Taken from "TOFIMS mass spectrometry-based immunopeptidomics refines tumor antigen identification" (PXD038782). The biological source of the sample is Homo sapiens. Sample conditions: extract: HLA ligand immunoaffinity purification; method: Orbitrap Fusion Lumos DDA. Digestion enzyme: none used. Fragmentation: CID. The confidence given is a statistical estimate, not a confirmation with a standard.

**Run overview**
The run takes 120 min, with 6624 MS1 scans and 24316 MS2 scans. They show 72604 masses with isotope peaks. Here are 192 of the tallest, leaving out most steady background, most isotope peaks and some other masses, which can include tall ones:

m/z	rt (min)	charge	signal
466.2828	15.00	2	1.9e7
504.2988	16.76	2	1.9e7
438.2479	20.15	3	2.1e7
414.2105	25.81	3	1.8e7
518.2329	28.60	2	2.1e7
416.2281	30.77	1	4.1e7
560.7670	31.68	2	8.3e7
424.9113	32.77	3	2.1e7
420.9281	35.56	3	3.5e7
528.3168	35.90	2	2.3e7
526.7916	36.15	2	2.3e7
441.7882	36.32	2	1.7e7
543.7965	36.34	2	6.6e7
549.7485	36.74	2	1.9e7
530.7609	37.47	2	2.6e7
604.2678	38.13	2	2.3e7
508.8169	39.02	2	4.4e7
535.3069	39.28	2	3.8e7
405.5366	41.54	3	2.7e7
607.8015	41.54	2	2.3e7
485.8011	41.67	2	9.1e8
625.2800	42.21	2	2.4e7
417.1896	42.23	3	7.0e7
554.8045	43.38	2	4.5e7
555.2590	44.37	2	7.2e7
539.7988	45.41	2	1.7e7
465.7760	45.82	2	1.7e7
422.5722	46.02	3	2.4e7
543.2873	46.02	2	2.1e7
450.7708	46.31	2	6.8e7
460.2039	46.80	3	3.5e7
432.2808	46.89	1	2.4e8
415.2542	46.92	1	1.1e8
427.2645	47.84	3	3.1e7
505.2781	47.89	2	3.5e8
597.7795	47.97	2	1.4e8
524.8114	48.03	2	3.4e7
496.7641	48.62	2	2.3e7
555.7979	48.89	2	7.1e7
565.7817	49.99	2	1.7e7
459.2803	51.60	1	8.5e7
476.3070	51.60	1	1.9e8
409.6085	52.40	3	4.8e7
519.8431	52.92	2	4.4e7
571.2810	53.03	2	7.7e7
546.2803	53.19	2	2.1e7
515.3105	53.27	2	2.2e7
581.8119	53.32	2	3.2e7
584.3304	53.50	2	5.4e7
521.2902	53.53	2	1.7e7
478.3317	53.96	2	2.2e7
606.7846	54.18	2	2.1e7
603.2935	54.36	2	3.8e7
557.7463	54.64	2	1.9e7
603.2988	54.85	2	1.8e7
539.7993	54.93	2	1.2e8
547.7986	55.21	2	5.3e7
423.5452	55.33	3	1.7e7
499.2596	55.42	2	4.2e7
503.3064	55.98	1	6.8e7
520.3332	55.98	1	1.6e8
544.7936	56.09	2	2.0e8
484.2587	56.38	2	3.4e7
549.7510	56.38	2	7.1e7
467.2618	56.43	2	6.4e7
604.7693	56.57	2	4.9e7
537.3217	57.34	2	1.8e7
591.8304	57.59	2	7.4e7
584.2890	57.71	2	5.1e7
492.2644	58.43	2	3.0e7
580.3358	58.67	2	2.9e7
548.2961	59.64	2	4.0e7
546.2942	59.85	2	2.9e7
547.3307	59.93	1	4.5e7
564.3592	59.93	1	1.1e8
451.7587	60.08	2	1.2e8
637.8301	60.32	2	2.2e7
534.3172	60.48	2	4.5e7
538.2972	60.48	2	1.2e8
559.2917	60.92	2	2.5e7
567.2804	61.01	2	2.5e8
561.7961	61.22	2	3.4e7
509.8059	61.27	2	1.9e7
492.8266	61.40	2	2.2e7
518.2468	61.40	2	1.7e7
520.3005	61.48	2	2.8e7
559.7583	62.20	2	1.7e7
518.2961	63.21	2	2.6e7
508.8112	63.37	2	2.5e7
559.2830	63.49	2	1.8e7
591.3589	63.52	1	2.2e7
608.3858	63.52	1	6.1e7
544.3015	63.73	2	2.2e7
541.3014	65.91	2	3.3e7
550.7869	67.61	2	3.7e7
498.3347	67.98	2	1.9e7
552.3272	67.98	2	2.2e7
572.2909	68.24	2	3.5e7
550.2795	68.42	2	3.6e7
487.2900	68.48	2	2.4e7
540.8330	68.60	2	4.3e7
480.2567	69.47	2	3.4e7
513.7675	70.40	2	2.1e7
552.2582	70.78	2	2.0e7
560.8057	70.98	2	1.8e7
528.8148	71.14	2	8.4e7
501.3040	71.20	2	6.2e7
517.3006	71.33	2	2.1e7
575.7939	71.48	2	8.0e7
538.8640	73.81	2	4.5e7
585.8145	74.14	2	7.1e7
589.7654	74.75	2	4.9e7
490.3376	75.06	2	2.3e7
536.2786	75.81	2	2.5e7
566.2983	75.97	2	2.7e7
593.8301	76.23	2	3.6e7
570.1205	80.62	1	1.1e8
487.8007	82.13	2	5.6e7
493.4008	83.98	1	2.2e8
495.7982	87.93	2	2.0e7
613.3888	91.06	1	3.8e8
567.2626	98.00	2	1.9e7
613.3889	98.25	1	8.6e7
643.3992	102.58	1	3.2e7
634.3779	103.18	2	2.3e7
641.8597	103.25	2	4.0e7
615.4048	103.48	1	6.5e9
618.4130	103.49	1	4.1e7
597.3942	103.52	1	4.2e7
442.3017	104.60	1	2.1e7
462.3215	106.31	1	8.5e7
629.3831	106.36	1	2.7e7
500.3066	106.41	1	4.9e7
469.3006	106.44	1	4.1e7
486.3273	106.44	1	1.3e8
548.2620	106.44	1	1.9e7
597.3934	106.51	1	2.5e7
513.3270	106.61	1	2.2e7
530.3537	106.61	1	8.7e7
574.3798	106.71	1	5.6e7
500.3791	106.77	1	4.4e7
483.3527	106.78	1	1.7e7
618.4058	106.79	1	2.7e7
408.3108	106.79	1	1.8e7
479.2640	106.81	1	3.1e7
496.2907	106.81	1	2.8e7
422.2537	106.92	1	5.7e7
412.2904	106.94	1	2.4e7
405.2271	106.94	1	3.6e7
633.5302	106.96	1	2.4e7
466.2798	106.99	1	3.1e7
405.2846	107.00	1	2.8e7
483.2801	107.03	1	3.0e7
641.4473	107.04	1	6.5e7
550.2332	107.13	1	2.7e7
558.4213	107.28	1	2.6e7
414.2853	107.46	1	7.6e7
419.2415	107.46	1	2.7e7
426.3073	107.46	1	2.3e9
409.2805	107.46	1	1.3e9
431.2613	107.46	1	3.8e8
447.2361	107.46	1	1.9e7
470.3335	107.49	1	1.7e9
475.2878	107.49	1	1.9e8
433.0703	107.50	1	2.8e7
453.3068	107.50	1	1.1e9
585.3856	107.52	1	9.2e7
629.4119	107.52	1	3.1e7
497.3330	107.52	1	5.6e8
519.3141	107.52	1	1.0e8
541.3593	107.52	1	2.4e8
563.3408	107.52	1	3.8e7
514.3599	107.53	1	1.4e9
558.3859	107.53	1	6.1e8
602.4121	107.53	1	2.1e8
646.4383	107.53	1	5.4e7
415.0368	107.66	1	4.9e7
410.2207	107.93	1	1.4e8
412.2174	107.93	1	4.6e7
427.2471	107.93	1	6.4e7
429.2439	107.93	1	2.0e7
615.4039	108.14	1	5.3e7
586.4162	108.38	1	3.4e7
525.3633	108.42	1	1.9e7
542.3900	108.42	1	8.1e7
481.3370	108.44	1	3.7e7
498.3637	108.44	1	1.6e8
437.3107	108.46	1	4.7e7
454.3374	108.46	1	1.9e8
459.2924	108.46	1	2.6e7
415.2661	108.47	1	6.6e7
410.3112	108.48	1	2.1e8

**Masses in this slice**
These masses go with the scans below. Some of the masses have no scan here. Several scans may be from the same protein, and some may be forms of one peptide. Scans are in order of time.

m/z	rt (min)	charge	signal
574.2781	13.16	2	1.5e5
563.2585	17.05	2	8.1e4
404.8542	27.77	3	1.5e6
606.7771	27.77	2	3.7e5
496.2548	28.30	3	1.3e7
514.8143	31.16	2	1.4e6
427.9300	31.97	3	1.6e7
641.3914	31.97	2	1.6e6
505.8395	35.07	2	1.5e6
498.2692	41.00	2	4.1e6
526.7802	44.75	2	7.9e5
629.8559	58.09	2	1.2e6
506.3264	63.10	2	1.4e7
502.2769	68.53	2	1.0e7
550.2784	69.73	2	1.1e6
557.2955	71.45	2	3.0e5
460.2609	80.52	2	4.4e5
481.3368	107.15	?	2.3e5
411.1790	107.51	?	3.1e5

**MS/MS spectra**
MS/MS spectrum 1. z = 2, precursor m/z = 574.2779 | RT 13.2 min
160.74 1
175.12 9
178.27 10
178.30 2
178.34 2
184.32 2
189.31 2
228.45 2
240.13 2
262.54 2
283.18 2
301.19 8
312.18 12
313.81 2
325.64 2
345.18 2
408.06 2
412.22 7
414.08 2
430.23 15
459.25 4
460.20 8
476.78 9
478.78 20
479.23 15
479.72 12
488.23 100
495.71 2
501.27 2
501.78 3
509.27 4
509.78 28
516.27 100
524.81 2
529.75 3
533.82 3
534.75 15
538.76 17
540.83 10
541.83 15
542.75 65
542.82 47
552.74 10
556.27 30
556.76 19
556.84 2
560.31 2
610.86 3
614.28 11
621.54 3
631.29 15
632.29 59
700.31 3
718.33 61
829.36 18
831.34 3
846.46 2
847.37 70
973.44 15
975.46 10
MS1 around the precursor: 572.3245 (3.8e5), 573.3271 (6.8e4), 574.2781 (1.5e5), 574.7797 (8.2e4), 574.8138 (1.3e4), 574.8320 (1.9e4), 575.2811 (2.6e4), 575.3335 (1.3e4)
Assignment: ATKESDGFHR
Probability correct: 0.99
Source protein: Procollagen-lysine,2-oxoglutarate 5-dioxygenase 2 (PLOD2, O00469)
Fragment assignments:
175.12,y1
312.18,y2
459.25,y3
516.27,y4
631.29,y5
718.33,y6
847.37,y7
975.46,y8
488.23,y8 2+
538.76,y9 2+
301.19,b3
430.23,b4
632.29,b6
973.44,b9
700.31,y6-H2O
829.36,y7-H2O
479.23,y8-H2O 2+
479.72,y8-NH3 2+
529.75,y9-H2O 2+
283.18,b3-H2O
412.22,b4-H2O
614.28,b6-H2O
345.18,KES internal
460.20,KESD internal

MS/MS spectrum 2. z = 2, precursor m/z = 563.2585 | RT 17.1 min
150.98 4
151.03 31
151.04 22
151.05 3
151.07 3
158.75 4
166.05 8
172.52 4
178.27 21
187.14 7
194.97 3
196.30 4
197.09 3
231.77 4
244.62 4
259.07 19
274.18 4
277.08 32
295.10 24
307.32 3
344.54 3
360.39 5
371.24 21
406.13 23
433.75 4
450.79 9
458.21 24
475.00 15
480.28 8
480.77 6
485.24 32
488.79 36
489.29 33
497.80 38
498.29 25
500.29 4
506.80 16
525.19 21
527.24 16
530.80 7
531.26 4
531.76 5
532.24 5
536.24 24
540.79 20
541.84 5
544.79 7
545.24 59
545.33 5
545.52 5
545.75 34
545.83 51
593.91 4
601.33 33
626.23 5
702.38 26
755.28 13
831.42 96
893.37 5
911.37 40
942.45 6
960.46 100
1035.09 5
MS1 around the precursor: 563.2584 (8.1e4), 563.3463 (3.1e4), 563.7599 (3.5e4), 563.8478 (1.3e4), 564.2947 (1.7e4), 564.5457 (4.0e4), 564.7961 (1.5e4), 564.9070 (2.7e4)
Assignment: TIRETTEEM[Oxidation]
Probability correct: 0.99
Source protein: Protein DEPP1 (DEPP1, Q9NTK1)
Fragment assignments:
166.05,y1
295.10,y2
525.19,y4
626.23,y5
755.28,y6
911.37,y7
371.24,b3
500.29,b4
601.33,b5
702.38,b6
831.42,b7
960.46,b8
277.08,y2-H2O
406.13,y3-H2O
893.37,y7-H2O
942.45,b8-H2O
187.14,a2
531.26,p-CH4SO 2+
531.76,p-CH4SO 2+ iso1

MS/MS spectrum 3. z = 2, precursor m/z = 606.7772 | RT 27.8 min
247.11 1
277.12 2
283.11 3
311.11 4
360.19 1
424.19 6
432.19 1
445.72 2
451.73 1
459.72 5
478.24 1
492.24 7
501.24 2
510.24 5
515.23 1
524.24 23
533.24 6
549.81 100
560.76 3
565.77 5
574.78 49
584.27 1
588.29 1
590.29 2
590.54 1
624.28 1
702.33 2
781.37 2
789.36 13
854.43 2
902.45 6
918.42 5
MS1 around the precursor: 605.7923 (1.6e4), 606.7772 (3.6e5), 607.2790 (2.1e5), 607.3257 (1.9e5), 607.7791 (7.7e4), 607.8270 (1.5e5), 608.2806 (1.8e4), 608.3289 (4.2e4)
Assignment: M[Oxidation]YISNRHEF
Probability correct: 0.99
Source protein: Procollagen-lysine,2-oxoglutarate 5-dioxygenase 2 (PLOD2, O00469)
Fragment assignments:
432.19,y3
588.29,y4
702.33,y5
789.36,y6
902.45,y7
451.73,y7 2+
311.11,b2
424.19,b3
781.37,b6
918.42,b7
459.72,b7 2+
524.24,b8 2+
277.12,y2-H2O
247.11,b2-CH4SO
360.19,b3-CH4SO
854.43,b7-CH4SO
515.23,b8-H2O 2+
283.11,a2
574.78,p-CH4SO 2+

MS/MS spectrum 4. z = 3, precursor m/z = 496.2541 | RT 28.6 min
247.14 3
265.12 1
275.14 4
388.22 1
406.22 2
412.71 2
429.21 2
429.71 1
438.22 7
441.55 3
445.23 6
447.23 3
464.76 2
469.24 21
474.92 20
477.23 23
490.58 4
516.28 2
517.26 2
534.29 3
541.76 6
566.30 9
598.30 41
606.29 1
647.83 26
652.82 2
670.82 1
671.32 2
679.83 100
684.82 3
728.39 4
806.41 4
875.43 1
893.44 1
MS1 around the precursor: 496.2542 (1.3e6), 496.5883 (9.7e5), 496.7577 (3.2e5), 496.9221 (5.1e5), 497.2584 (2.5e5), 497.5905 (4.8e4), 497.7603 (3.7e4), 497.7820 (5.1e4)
Assignment: KYLEERAM[Oxidation]RQF
Probability correct: 0.99
Source protein: Angiomotin-like protein 2 (AMOTL2, Q9Y2J4)
Fragment assignments:
412.71,y6 2+
477.23,y7 2+
541.76,y8 2+
598.30,y9 2+
679.83,y10 2+
534.29,b4
445.23,y7-CH4SO 2+
566.30,y9-CH4SO 2+
647.83,y10-CH4SO 2+
670.82,y10-H2O 2+
671.32,y10-NH3 2+
275.14,b2-NH3
388.22,b3-NH3
516.28,b4-H2O
517.26,b4-NH3
652.82,b10-NH3 2+
474.92,p-CH4SO 3+
490.58,p-NH3 3+

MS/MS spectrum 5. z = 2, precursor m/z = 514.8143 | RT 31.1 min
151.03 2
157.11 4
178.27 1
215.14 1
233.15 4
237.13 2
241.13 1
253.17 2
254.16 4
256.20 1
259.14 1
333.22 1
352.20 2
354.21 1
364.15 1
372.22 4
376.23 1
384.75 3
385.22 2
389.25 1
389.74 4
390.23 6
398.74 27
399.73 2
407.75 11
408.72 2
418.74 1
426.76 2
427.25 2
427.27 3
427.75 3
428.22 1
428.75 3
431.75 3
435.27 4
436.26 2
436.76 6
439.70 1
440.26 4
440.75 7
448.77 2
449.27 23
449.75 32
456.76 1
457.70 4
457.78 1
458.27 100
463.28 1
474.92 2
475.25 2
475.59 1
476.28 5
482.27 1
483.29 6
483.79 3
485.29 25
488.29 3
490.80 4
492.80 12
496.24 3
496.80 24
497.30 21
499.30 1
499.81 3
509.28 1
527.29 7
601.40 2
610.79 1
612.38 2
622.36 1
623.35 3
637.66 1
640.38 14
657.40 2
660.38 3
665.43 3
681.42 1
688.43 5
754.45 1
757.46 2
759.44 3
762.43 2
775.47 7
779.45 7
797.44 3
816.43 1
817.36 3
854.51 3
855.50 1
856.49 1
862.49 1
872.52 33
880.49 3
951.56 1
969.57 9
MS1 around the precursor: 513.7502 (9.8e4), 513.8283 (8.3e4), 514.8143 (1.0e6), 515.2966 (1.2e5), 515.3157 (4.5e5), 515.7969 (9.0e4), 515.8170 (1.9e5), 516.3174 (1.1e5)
Assignment: RPSSVLRTL
Probability correct: 0.99
Source protein: Protein DEPP1 (DEPP1, Q9NTK1)
Fragment assignments:
233.15,y2
389.25,y3
601.40,y5
688.43,y6
775.47,y7
872.52,y8
436.76,y8 2+
254.16,b2
428.22,b4
527.29,b5
640.38,b6
398.74,b7 2+
449.27,b8 2+
215.14,y2-H2O
372.22,y3-NH3
757.46,y7-H2O
854.51,y8-H2O
237.13,b2-NH3
509.28,b5-H2O
622.36,b6-H2O
623.35,b6-NH3
779.45,b7-NH3
389.74,b7-H2O 2+
390.23,b7-NH3 2+
880.49,b8-NH3
440.26,b8-H2O 2+
440.75,b8-NH3 2+
499.30,a5
612.38,a6

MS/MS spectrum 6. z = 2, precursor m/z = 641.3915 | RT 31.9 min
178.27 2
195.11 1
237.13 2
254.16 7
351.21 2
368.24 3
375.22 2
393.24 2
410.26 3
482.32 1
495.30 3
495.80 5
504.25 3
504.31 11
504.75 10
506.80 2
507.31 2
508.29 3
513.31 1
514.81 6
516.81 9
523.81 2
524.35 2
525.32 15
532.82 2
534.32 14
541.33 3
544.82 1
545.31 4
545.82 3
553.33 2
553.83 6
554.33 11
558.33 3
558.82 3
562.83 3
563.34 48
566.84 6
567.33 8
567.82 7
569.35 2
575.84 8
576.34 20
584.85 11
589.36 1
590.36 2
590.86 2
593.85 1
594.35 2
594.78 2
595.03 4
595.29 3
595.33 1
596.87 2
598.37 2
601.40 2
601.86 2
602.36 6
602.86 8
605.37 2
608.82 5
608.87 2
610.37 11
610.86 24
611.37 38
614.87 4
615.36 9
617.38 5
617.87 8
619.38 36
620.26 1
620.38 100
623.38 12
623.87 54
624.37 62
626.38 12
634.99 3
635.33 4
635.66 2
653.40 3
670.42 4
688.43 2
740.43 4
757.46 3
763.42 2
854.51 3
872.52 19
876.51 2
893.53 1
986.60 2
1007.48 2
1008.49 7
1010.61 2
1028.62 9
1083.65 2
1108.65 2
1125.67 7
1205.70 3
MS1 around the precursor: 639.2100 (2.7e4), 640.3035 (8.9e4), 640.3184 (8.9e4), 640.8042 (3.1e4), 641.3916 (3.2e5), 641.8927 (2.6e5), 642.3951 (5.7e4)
Relative to scan 5, this peptide measures about 253.15 Da heavier. The peaks in common include scan 5's b2, y5, y6 and y8. Moved by the same mass, divided by the ion's charge: scan 5's b6 to 893.53 (b8 here), b7 2+ to 525.32 (b9 2+ here), b8 2+ to 575.84 (b10 2+ here), y7 to 1028.62 (y9 here), y8 2+ to 563.34 (y10 2+ here).
Assignment: RPRPSSVLRTL
Probability correct: 0.99
Source protein: Protein DEPP1 (DEPP1, Q9NTK1)
Fragment assignments:
601.40,y5
688.43,y6
872.52,y8
1028.62,y9
514.81,y9 2+
1125.67,y10
563.34,y10 2+
254.16,b2
410.26,b3
507.31,b4
594.35,b5
893.53,b8
525.32,b9 2+
575.84,b10 2+
670.42,y6-H2O
757.46,y7-H2O
854.51,y8-H2O
1010.61,y9-H2O
1108.65,y10-NH3
554.33,y10-H2O 2+
237.13,b2-NH3
393.24,b3-NH3
576.34,b5-H2O
763.42,b7-NH3
876.51,b8-NH3
516.81,b9-NH3 2+
566.84,b10-H2O 2+
567.33,b10-NH3 2+
351.21,PRP internal

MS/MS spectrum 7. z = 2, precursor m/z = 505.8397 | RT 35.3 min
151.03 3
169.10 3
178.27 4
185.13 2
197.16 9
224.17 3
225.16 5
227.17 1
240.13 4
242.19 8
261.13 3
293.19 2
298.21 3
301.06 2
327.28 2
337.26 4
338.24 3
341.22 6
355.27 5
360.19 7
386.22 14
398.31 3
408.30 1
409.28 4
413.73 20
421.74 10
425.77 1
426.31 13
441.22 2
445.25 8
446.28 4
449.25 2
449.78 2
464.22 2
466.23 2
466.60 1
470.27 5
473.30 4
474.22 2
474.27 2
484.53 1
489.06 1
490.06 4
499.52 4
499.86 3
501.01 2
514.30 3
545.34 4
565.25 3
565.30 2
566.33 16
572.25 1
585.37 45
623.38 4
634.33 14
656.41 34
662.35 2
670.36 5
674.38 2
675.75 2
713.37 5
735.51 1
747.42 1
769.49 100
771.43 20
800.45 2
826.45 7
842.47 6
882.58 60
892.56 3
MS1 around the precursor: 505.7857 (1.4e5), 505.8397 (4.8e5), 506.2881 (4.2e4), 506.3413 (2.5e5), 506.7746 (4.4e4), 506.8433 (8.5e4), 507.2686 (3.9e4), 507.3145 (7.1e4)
Assignment: KIIAPLVTR
Probability correct: 0.99
Source protein: Procollagen-lysine,2-oxoglutarate 5-dioxygenase 2 (PLOD2, O00469)
Fragment assignments:
585.37,y5
293.19,y5 2+
656.41,y6
769.49,y7
882.58,y8
242.19,b2
355.27,b3
426.31,b4
735.51,b7
224.17,b2-H2O
225.16,b2-NH3
337.26,b3-H2O
338.24,b3-NH3
408.30,b4-H2O
409.28,b4-NH3
327.28,a3
398.31,a4
169.10,AP internal
185.13,IA internal
227.17,II internal
298.21,IIA internal

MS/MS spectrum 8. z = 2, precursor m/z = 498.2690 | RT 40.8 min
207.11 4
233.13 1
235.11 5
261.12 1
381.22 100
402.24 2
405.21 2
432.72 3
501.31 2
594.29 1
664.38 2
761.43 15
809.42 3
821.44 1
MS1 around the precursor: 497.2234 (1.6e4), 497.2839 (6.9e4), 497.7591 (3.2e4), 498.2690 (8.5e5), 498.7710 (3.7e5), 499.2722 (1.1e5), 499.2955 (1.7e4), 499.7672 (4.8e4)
Assignment: YAPYVNRI
Probability correct: 0.99
Source protein: Procollagen-lysine,2-oxoglutarate 5-dioxygenase 2 (PLOD2, O00469)
Fragment assignments:
402.24,y3
501.31,y4
664.38,y5
761.43,y6
381.22,y6 2+
235.11,b2
594.29,b5
432.72,b7 2+
207.11,a2
233.13,PY-CO internal
261.12,PY internal

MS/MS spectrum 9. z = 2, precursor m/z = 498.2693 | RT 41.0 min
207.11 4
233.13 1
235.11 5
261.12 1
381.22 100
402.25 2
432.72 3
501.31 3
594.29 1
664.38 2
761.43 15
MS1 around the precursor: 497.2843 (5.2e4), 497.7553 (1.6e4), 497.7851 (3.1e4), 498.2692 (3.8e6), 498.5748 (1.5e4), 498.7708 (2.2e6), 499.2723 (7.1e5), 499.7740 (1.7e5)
Same precursor as scan 8 and at about the same time. Recurring here: scan 8's b2, b5, b7 2+, y3, y4, y5, y6 and y6 2+.
Assignment: YAPYVNRI
Probability correct: 0.99
Source protein: Procollagen-lysine,2-oxoglutarate 5-dioxygenase 2 (PLOD2, O00469)
Fragment assignments:
402.25,y3
501.31,y4
664.38,y5
761.43,y6
381.22,y6 2+
235.11,b2
594.29,b5
432.72,b7 2+
207.11,a2
233.13,PY-CO internal
261.12,PY internal

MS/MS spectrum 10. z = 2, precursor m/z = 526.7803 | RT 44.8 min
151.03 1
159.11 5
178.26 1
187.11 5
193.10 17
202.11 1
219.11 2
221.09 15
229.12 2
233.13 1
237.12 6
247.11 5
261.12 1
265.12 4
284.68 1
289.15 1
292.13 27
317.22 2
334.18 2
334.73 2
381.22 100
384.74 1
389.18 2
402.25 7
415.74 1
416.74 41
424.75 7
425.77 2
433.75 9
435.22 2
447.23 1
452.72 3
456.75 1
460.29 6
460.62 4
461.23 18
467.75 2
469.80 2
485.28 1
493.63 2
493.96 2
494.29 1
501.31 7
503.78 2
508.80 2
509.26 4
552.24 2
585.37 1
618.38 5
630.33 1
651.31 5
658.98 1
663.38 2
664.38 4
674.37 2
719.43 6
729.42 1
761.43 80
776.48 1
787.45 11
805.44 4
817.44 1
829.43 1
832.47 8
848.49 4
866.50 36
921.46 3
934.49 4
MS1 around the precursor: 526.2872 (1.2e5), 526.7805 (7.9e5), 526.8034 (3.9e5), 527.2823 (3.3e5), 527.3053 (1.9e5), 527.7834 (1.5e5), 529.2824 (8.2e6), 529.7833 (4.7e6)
Relative to scan 9, this peptide measures about 57.02 Da heavier. Shared peaks include scan 9's y3, y4, y5, y6 and y6 2+. Moved by the same mass, divided by the ion's charge: that scan's b2 to 292.13 (b3 here), b5 to 651.31 (b6 here), b7 2+ to 461.23 (b8 2+ here).
Assignment: GYAPYVNRI
Probability correct: 0.99
Source protein: Procollagen-lysine,2-oxoglutarate 5-dioxygenase 2 (PLOD2, O00469)
Fragment assignments:
402.25,y3
501.31,y4
664.38,y5
761.43,y6
381.22,y6 2+
832.47,y7
416.74,y7 2+
221.09,b2
292.13,b3
389.18,b4
552.24,b5
651.31,b6
921.46,b8
461.23,b8 2+
452.72,b8-NH3 2+
193.10,a2
233.13,PY-CO internal
261.12,PY internal
630.33,PYVNR internal
Another precursor seems to contribute: SVFTSTIVAK, charge 2, m/z 526.80; its peaks: b2 187.11, y3 317.22, b3 334.18, b4 435.22, y6 618.38, y7 719.43, y8 866.50

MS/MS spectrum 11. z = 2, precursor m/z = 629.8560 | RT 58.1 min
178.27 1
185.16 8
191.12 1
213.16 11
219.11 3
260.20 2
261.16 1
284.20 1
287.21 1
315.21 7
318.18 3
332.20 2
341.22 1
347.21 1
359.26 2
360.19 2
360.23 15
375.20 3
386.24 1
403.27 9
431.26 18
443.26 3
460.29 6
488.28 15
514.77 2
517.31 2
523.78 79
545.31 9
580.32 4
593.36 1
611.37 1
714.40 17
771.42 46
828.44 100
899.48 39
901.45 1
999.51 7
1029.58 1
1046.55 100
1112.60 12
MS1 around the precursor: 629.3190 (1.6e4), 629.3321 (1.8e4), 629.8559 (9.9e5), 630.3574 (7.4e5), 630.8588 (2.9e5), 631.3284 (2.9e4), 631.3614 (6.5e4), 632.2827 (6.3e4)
Assignment: VIFAGGPEEVLK
Probability correct: 0.99
Source protein: Procollagen-lysine,2-oxoglutarate 5-dioxygenase 2 (PLOD2, O00469)
Fragment assignments:
260.20,y2
359.26,y3
714.40,y6
771.42,y7
828.44,y8
899.48,y9
1046.55,y10
523.78,y10 2+
580.32,y11 2+
213.16,b2
360.23,b3
431.26,b4
488.28,b5
545.31,b6
999.51,b10
1112.60,b11
514.77,y10-H2O 2+
185.16,a2
403.27,a4
460.29,a5
517.31,a6
191.12,FA-CO internal
219.11,FA internal
261.16,IF internal
332.20,IFA internal

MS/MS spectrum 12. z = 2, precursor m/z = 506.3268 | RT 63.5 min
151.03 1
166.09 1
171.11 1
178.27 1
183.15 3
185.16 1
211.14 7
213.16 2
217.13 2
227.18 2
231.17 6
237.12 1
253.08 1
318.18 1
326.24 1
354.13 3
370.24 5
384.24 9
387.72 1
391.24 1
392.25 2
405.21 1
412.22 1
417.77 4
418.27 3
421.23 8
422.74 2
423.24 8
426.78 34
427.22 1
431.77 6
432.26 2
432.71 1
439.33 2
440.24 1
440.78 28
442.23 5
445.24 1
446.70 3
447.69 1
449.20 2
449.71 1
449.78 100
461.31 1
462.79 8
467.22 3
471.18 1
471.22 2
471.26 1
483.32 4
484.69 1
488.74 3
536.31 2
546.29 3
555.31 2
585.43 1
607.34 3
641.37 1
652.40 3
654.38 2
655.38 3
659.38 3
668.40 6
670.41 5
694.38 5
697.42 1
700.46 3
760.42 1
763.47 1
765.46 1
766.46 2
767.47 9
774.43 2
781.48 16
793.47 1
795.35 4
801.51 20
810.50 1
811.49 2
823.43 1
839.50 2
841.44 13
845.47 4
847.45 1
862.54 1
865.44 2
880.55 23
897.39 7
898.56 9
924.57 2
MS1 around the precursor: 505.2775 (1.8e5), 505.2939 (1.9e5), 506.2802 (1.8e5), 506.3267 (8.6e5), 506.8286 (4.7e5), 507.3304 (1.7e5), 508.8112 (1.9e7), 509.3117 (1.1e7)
Assignment: IPTDKLLVI
Probability correct: 0.99
Source protein: Procollagen-lysine,2-oxoglutarate 5-dioxygenase 2 (PLOD2, O00469)
Fragment assignments:
231.17,y2
585.43,y5
700.46,y6
801.51,y7
898.56,y8
449.78,y8 2+
211.14,b2
427.22,b4
555.31,b5
668.40,b6
781.48,b7
391.24,b7 2+
880.55,b8
440.78,b8 2+
213.16,y2-H2O
326.24,y3-H2O
439.33,y4-H2O
392.25,y7-H2O 2+
763.47,b7-H2O
862.54,b8-H2O
431.77,b8-H2O 2+
432.26,b8-NH3 2+
183.15,a2
227.18,LL internal
442.23,PTDK internal

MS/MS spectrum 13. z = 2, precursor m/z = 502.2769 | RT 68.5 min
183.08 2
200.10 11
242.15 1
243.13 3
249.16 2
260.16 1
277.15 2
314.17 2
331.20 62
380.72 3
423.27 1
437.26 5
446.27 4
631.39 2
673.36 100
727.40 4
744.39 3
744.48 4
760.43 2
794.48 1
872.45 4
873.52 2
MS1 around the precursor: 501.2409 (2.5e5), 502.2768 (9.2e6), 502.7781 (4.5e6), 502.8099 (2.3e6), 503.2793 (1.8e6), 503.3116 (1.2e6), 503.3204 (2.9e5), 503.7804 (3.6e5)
Assignment: LYPEGLAQL
Probability correct: 0.99
Source protein: V-type proton ATPase subunit d 1 (ATP6V0D1, P61421)
Fragment assignments:
260.16,y2
331.20,y3
727.40,y7
277.15,b2
673.36,b6
744.39,b7
872.45,b8
242.15,y2-H2O
243.13,y2-NH3
314.17,y3-NH3
249.16,a2
200.10,AQ internal
Another precursor seems to contribute: LPLAHVLEL, charge 2, m/z 502.81; its peaks: b6 631.39, b7 744.48, y7 794.48, b8 873.52

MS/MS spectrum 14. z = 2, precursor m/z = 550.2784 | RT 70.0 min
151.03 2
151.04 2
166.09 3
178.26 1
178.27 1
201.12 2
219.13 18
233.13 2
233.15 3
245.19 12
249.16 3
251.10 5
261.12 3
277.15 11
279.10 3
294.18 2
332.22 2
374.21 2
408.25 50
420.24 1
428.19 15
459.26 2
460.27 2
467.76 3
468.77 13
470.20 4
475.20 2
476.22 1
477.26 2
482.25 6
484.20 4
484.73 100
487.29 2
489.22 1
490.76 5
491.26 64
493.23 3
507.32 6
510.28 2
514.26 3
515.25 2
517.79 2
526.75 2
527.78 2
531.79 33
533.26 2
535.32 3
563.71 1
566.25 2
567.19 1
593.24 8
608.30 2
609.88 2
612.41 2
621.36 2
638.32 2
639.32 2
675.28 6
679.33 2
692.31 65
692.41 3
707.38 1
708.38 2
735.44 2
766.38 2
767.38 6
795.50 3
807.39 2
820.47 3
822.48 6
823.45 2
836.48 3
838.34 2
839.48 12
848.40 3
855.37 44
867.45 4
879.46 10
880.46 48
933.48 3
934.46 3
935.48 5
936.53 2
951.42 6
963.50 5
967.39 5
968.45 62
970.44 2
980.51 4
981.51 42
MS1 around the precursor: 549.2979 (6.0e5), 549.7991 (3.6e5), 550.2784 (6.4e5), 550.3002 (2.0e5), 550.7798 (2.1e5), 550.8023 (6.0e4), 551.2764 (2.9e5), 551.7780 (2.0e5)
Assignment: PYM[Oxidation]ANVYLI
Probability correct: 0.99
Source protein: Procollagen-lysine,2-oxoglutarate 5-dioxygenase 2 (PLOD2, O00469)
Fragment assignments:
245.19,y2
408.25,y3
507.32,y4
621.36,y5
261.12,b2
593.24,b5
692.31,b6
855.37,b7
968.45,b8
675.28,b6-NH3
838.34,b7-NH3
951.42,b8-NH3
233.13,a2
Another precursor seems to contribute: YPLYTQITV, charge 2, m/z 549.30; its peaks: y2 219.13, y3 332.22, b3 374.21, y4 460.27, b5 638.32, b6 766.38, b7 879.46, b8 980.51

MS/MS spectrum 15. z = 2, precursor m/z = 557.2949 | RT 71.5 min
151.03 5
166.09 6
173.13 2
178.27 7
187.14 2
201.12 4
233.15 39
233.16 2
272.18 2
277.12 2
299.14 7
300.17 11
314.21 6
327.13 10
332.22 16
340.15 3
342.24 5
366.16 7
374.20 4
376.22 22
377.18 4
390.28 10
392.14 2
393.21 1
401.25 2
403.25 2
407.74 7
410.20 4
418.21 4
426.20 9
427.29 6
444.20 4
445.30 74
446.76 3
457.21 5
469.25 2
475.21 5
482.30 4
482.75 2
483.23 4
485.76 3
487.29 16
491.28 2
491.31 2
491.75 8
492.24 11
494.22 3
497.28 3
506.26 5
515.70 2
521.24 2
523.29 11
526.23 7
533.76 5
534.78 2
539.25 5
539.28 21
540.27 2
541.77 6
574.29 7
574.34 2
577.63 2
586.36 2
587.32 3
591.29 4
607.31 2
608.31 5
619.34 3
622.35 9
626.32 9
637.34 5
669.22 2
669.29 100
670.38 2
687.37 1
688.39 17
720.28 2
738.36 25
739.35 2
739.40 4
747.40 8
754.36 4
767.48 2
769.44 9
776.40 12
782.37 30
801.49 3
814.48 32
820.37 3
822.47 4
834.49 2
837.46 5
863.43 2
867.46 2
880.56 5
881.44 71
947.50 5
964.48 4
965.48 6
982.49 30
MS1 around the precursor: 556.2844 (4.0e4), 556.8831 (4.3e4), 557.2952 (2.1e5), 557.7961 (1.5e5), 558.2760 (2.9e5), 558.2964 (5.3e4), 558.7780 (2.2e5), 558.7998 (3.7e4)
Assignment: YYVGGEIVTI
Probability correct: 0.99
Source protein: Coatomer subunit beta' (COPB2, P35606)
Fragment assignments:
233.15,y2
332.22,y3
445.30,y4
574.34,y5
688.39,y7
327.13,b2
426.20,b3
669.29,b6
782.37,b7
881.44,b8
982.49,b9
314.21,y3-H2O
427.29,y4-H2O
670.38,y7-H2O
769.44,y8-H2O
863.43,b8-H2O
964.48,b9-H2O
299.14,a2
173.13,VT-CO internal
201.12,VT internal
377.18,YVGG internal
Another precursor seems to contribute: RYEAAFPFL, charge 2, m/z 557.29; its peaks: y3 376.22, y4 523.29, b5 591.29, b6 738.36

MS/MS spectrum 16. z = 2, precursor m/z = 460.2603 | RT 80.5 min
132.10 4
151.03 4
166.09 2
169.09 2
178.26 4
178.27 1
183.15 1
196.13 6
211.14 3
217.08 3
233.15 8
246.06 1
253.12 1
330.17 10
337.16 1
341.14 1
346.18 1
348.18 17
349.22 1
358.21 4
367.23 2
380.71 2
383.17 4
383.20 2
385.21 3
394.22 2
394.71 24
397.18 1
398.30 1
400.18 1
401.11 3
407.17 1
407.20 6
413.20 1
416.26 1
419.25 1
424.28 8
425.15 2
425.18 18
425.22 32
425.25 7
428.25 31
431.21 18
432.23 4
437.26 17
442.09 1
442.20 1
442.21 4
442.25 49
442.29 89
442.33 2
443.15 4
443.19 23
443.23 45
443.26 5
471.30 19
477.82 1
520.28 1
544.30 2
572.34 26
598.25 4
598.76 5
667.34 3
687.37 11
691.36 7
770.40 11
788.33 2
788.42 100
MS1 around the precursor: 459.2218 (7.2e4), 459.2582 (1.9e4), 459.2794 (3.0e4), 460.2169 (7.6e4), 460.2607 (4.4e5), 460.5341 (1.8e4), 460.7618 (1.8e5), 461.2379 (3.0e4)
Assignment: LPFLTDTI
Probability correct: 0.98
Source protein: Serine/threonine-protein phosphatase 2A 65 kDa regulatory subunit A alpha isoform (PPP2R1A, P30153) (or a close relative)
Fragment assignments:
132.10,y1
233.15,y2
348.18,y3
211.14,b2
358.21,b3
471.30,b4
572.34,b5
687.37,b6
788.42,b7
330.17,y3-H2O
431.21,y4-H2O
544.30,y5-H2O
691.36,y6-H2O
770.40,b7-H2O
183.15,a2

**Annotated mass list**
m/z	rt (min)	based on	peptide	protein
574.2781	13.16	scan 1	ATKESDGFHR	PLOD2
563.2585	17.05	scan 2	TIRETTEEM[Oxidation]	DEPP1
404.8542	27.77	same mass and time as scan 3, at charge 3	M[Oxidation]YISNRHEF	PLOD2
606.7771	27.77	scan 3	M[Oxidation]YISNRHEF	PLOD2
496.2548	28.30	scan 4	KYLEERAM[Oxidation]RQF	AMOTL2
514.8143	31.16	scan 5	RPSSVLRTL	DEPP1
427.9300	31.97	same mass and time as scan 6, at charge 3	RPRPSSVLRTL	DEPP1
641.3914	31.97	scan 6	RPRPSSVLRTL	DEPP1
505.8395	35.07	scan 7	KIIAPLVTR	PLOD2
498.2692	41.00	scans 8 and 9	YAPYVNRI	PLOD2
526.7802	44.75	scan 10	GYAPYVNRI	PLOD2
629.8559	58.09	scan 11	VIFAGGPEEVLK	PLOD2
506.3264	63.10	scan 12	IPTDKLLVI	PLOD2
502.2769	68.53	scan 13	LYPEGLAQL	ATP6V0D1
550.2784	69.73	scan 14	PYM[Oxidation]ANVYLI	PLOD2
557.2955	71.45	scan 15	YYVGGEIVTI	COPB2
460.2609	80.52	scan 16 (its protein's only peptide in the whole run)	LPFLTDTI	PPP2R1A (or a close relative) (rests on one peptide)
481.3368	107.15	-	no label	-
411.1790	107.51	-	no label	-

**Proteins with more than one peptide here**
- Scans 1, 3, 7, 8, 9, 10, 11, 12 and 14: 8 peptides of Procollagen-lysine,2-oxoglutarate 5-dioxygenase 2 (PLOD2, O00469). These scans cover residues 34-42, 45-54, 116-127, 171-179, 412-420, 459-467 and 504-512 of its 737 residues.
- Scans 2, 5 and 6: 3 peptides of Protein DEPP1 (DEPP1, Q9NTK1). These scans cover residues 14-22 and 192-202 of its 212 residues.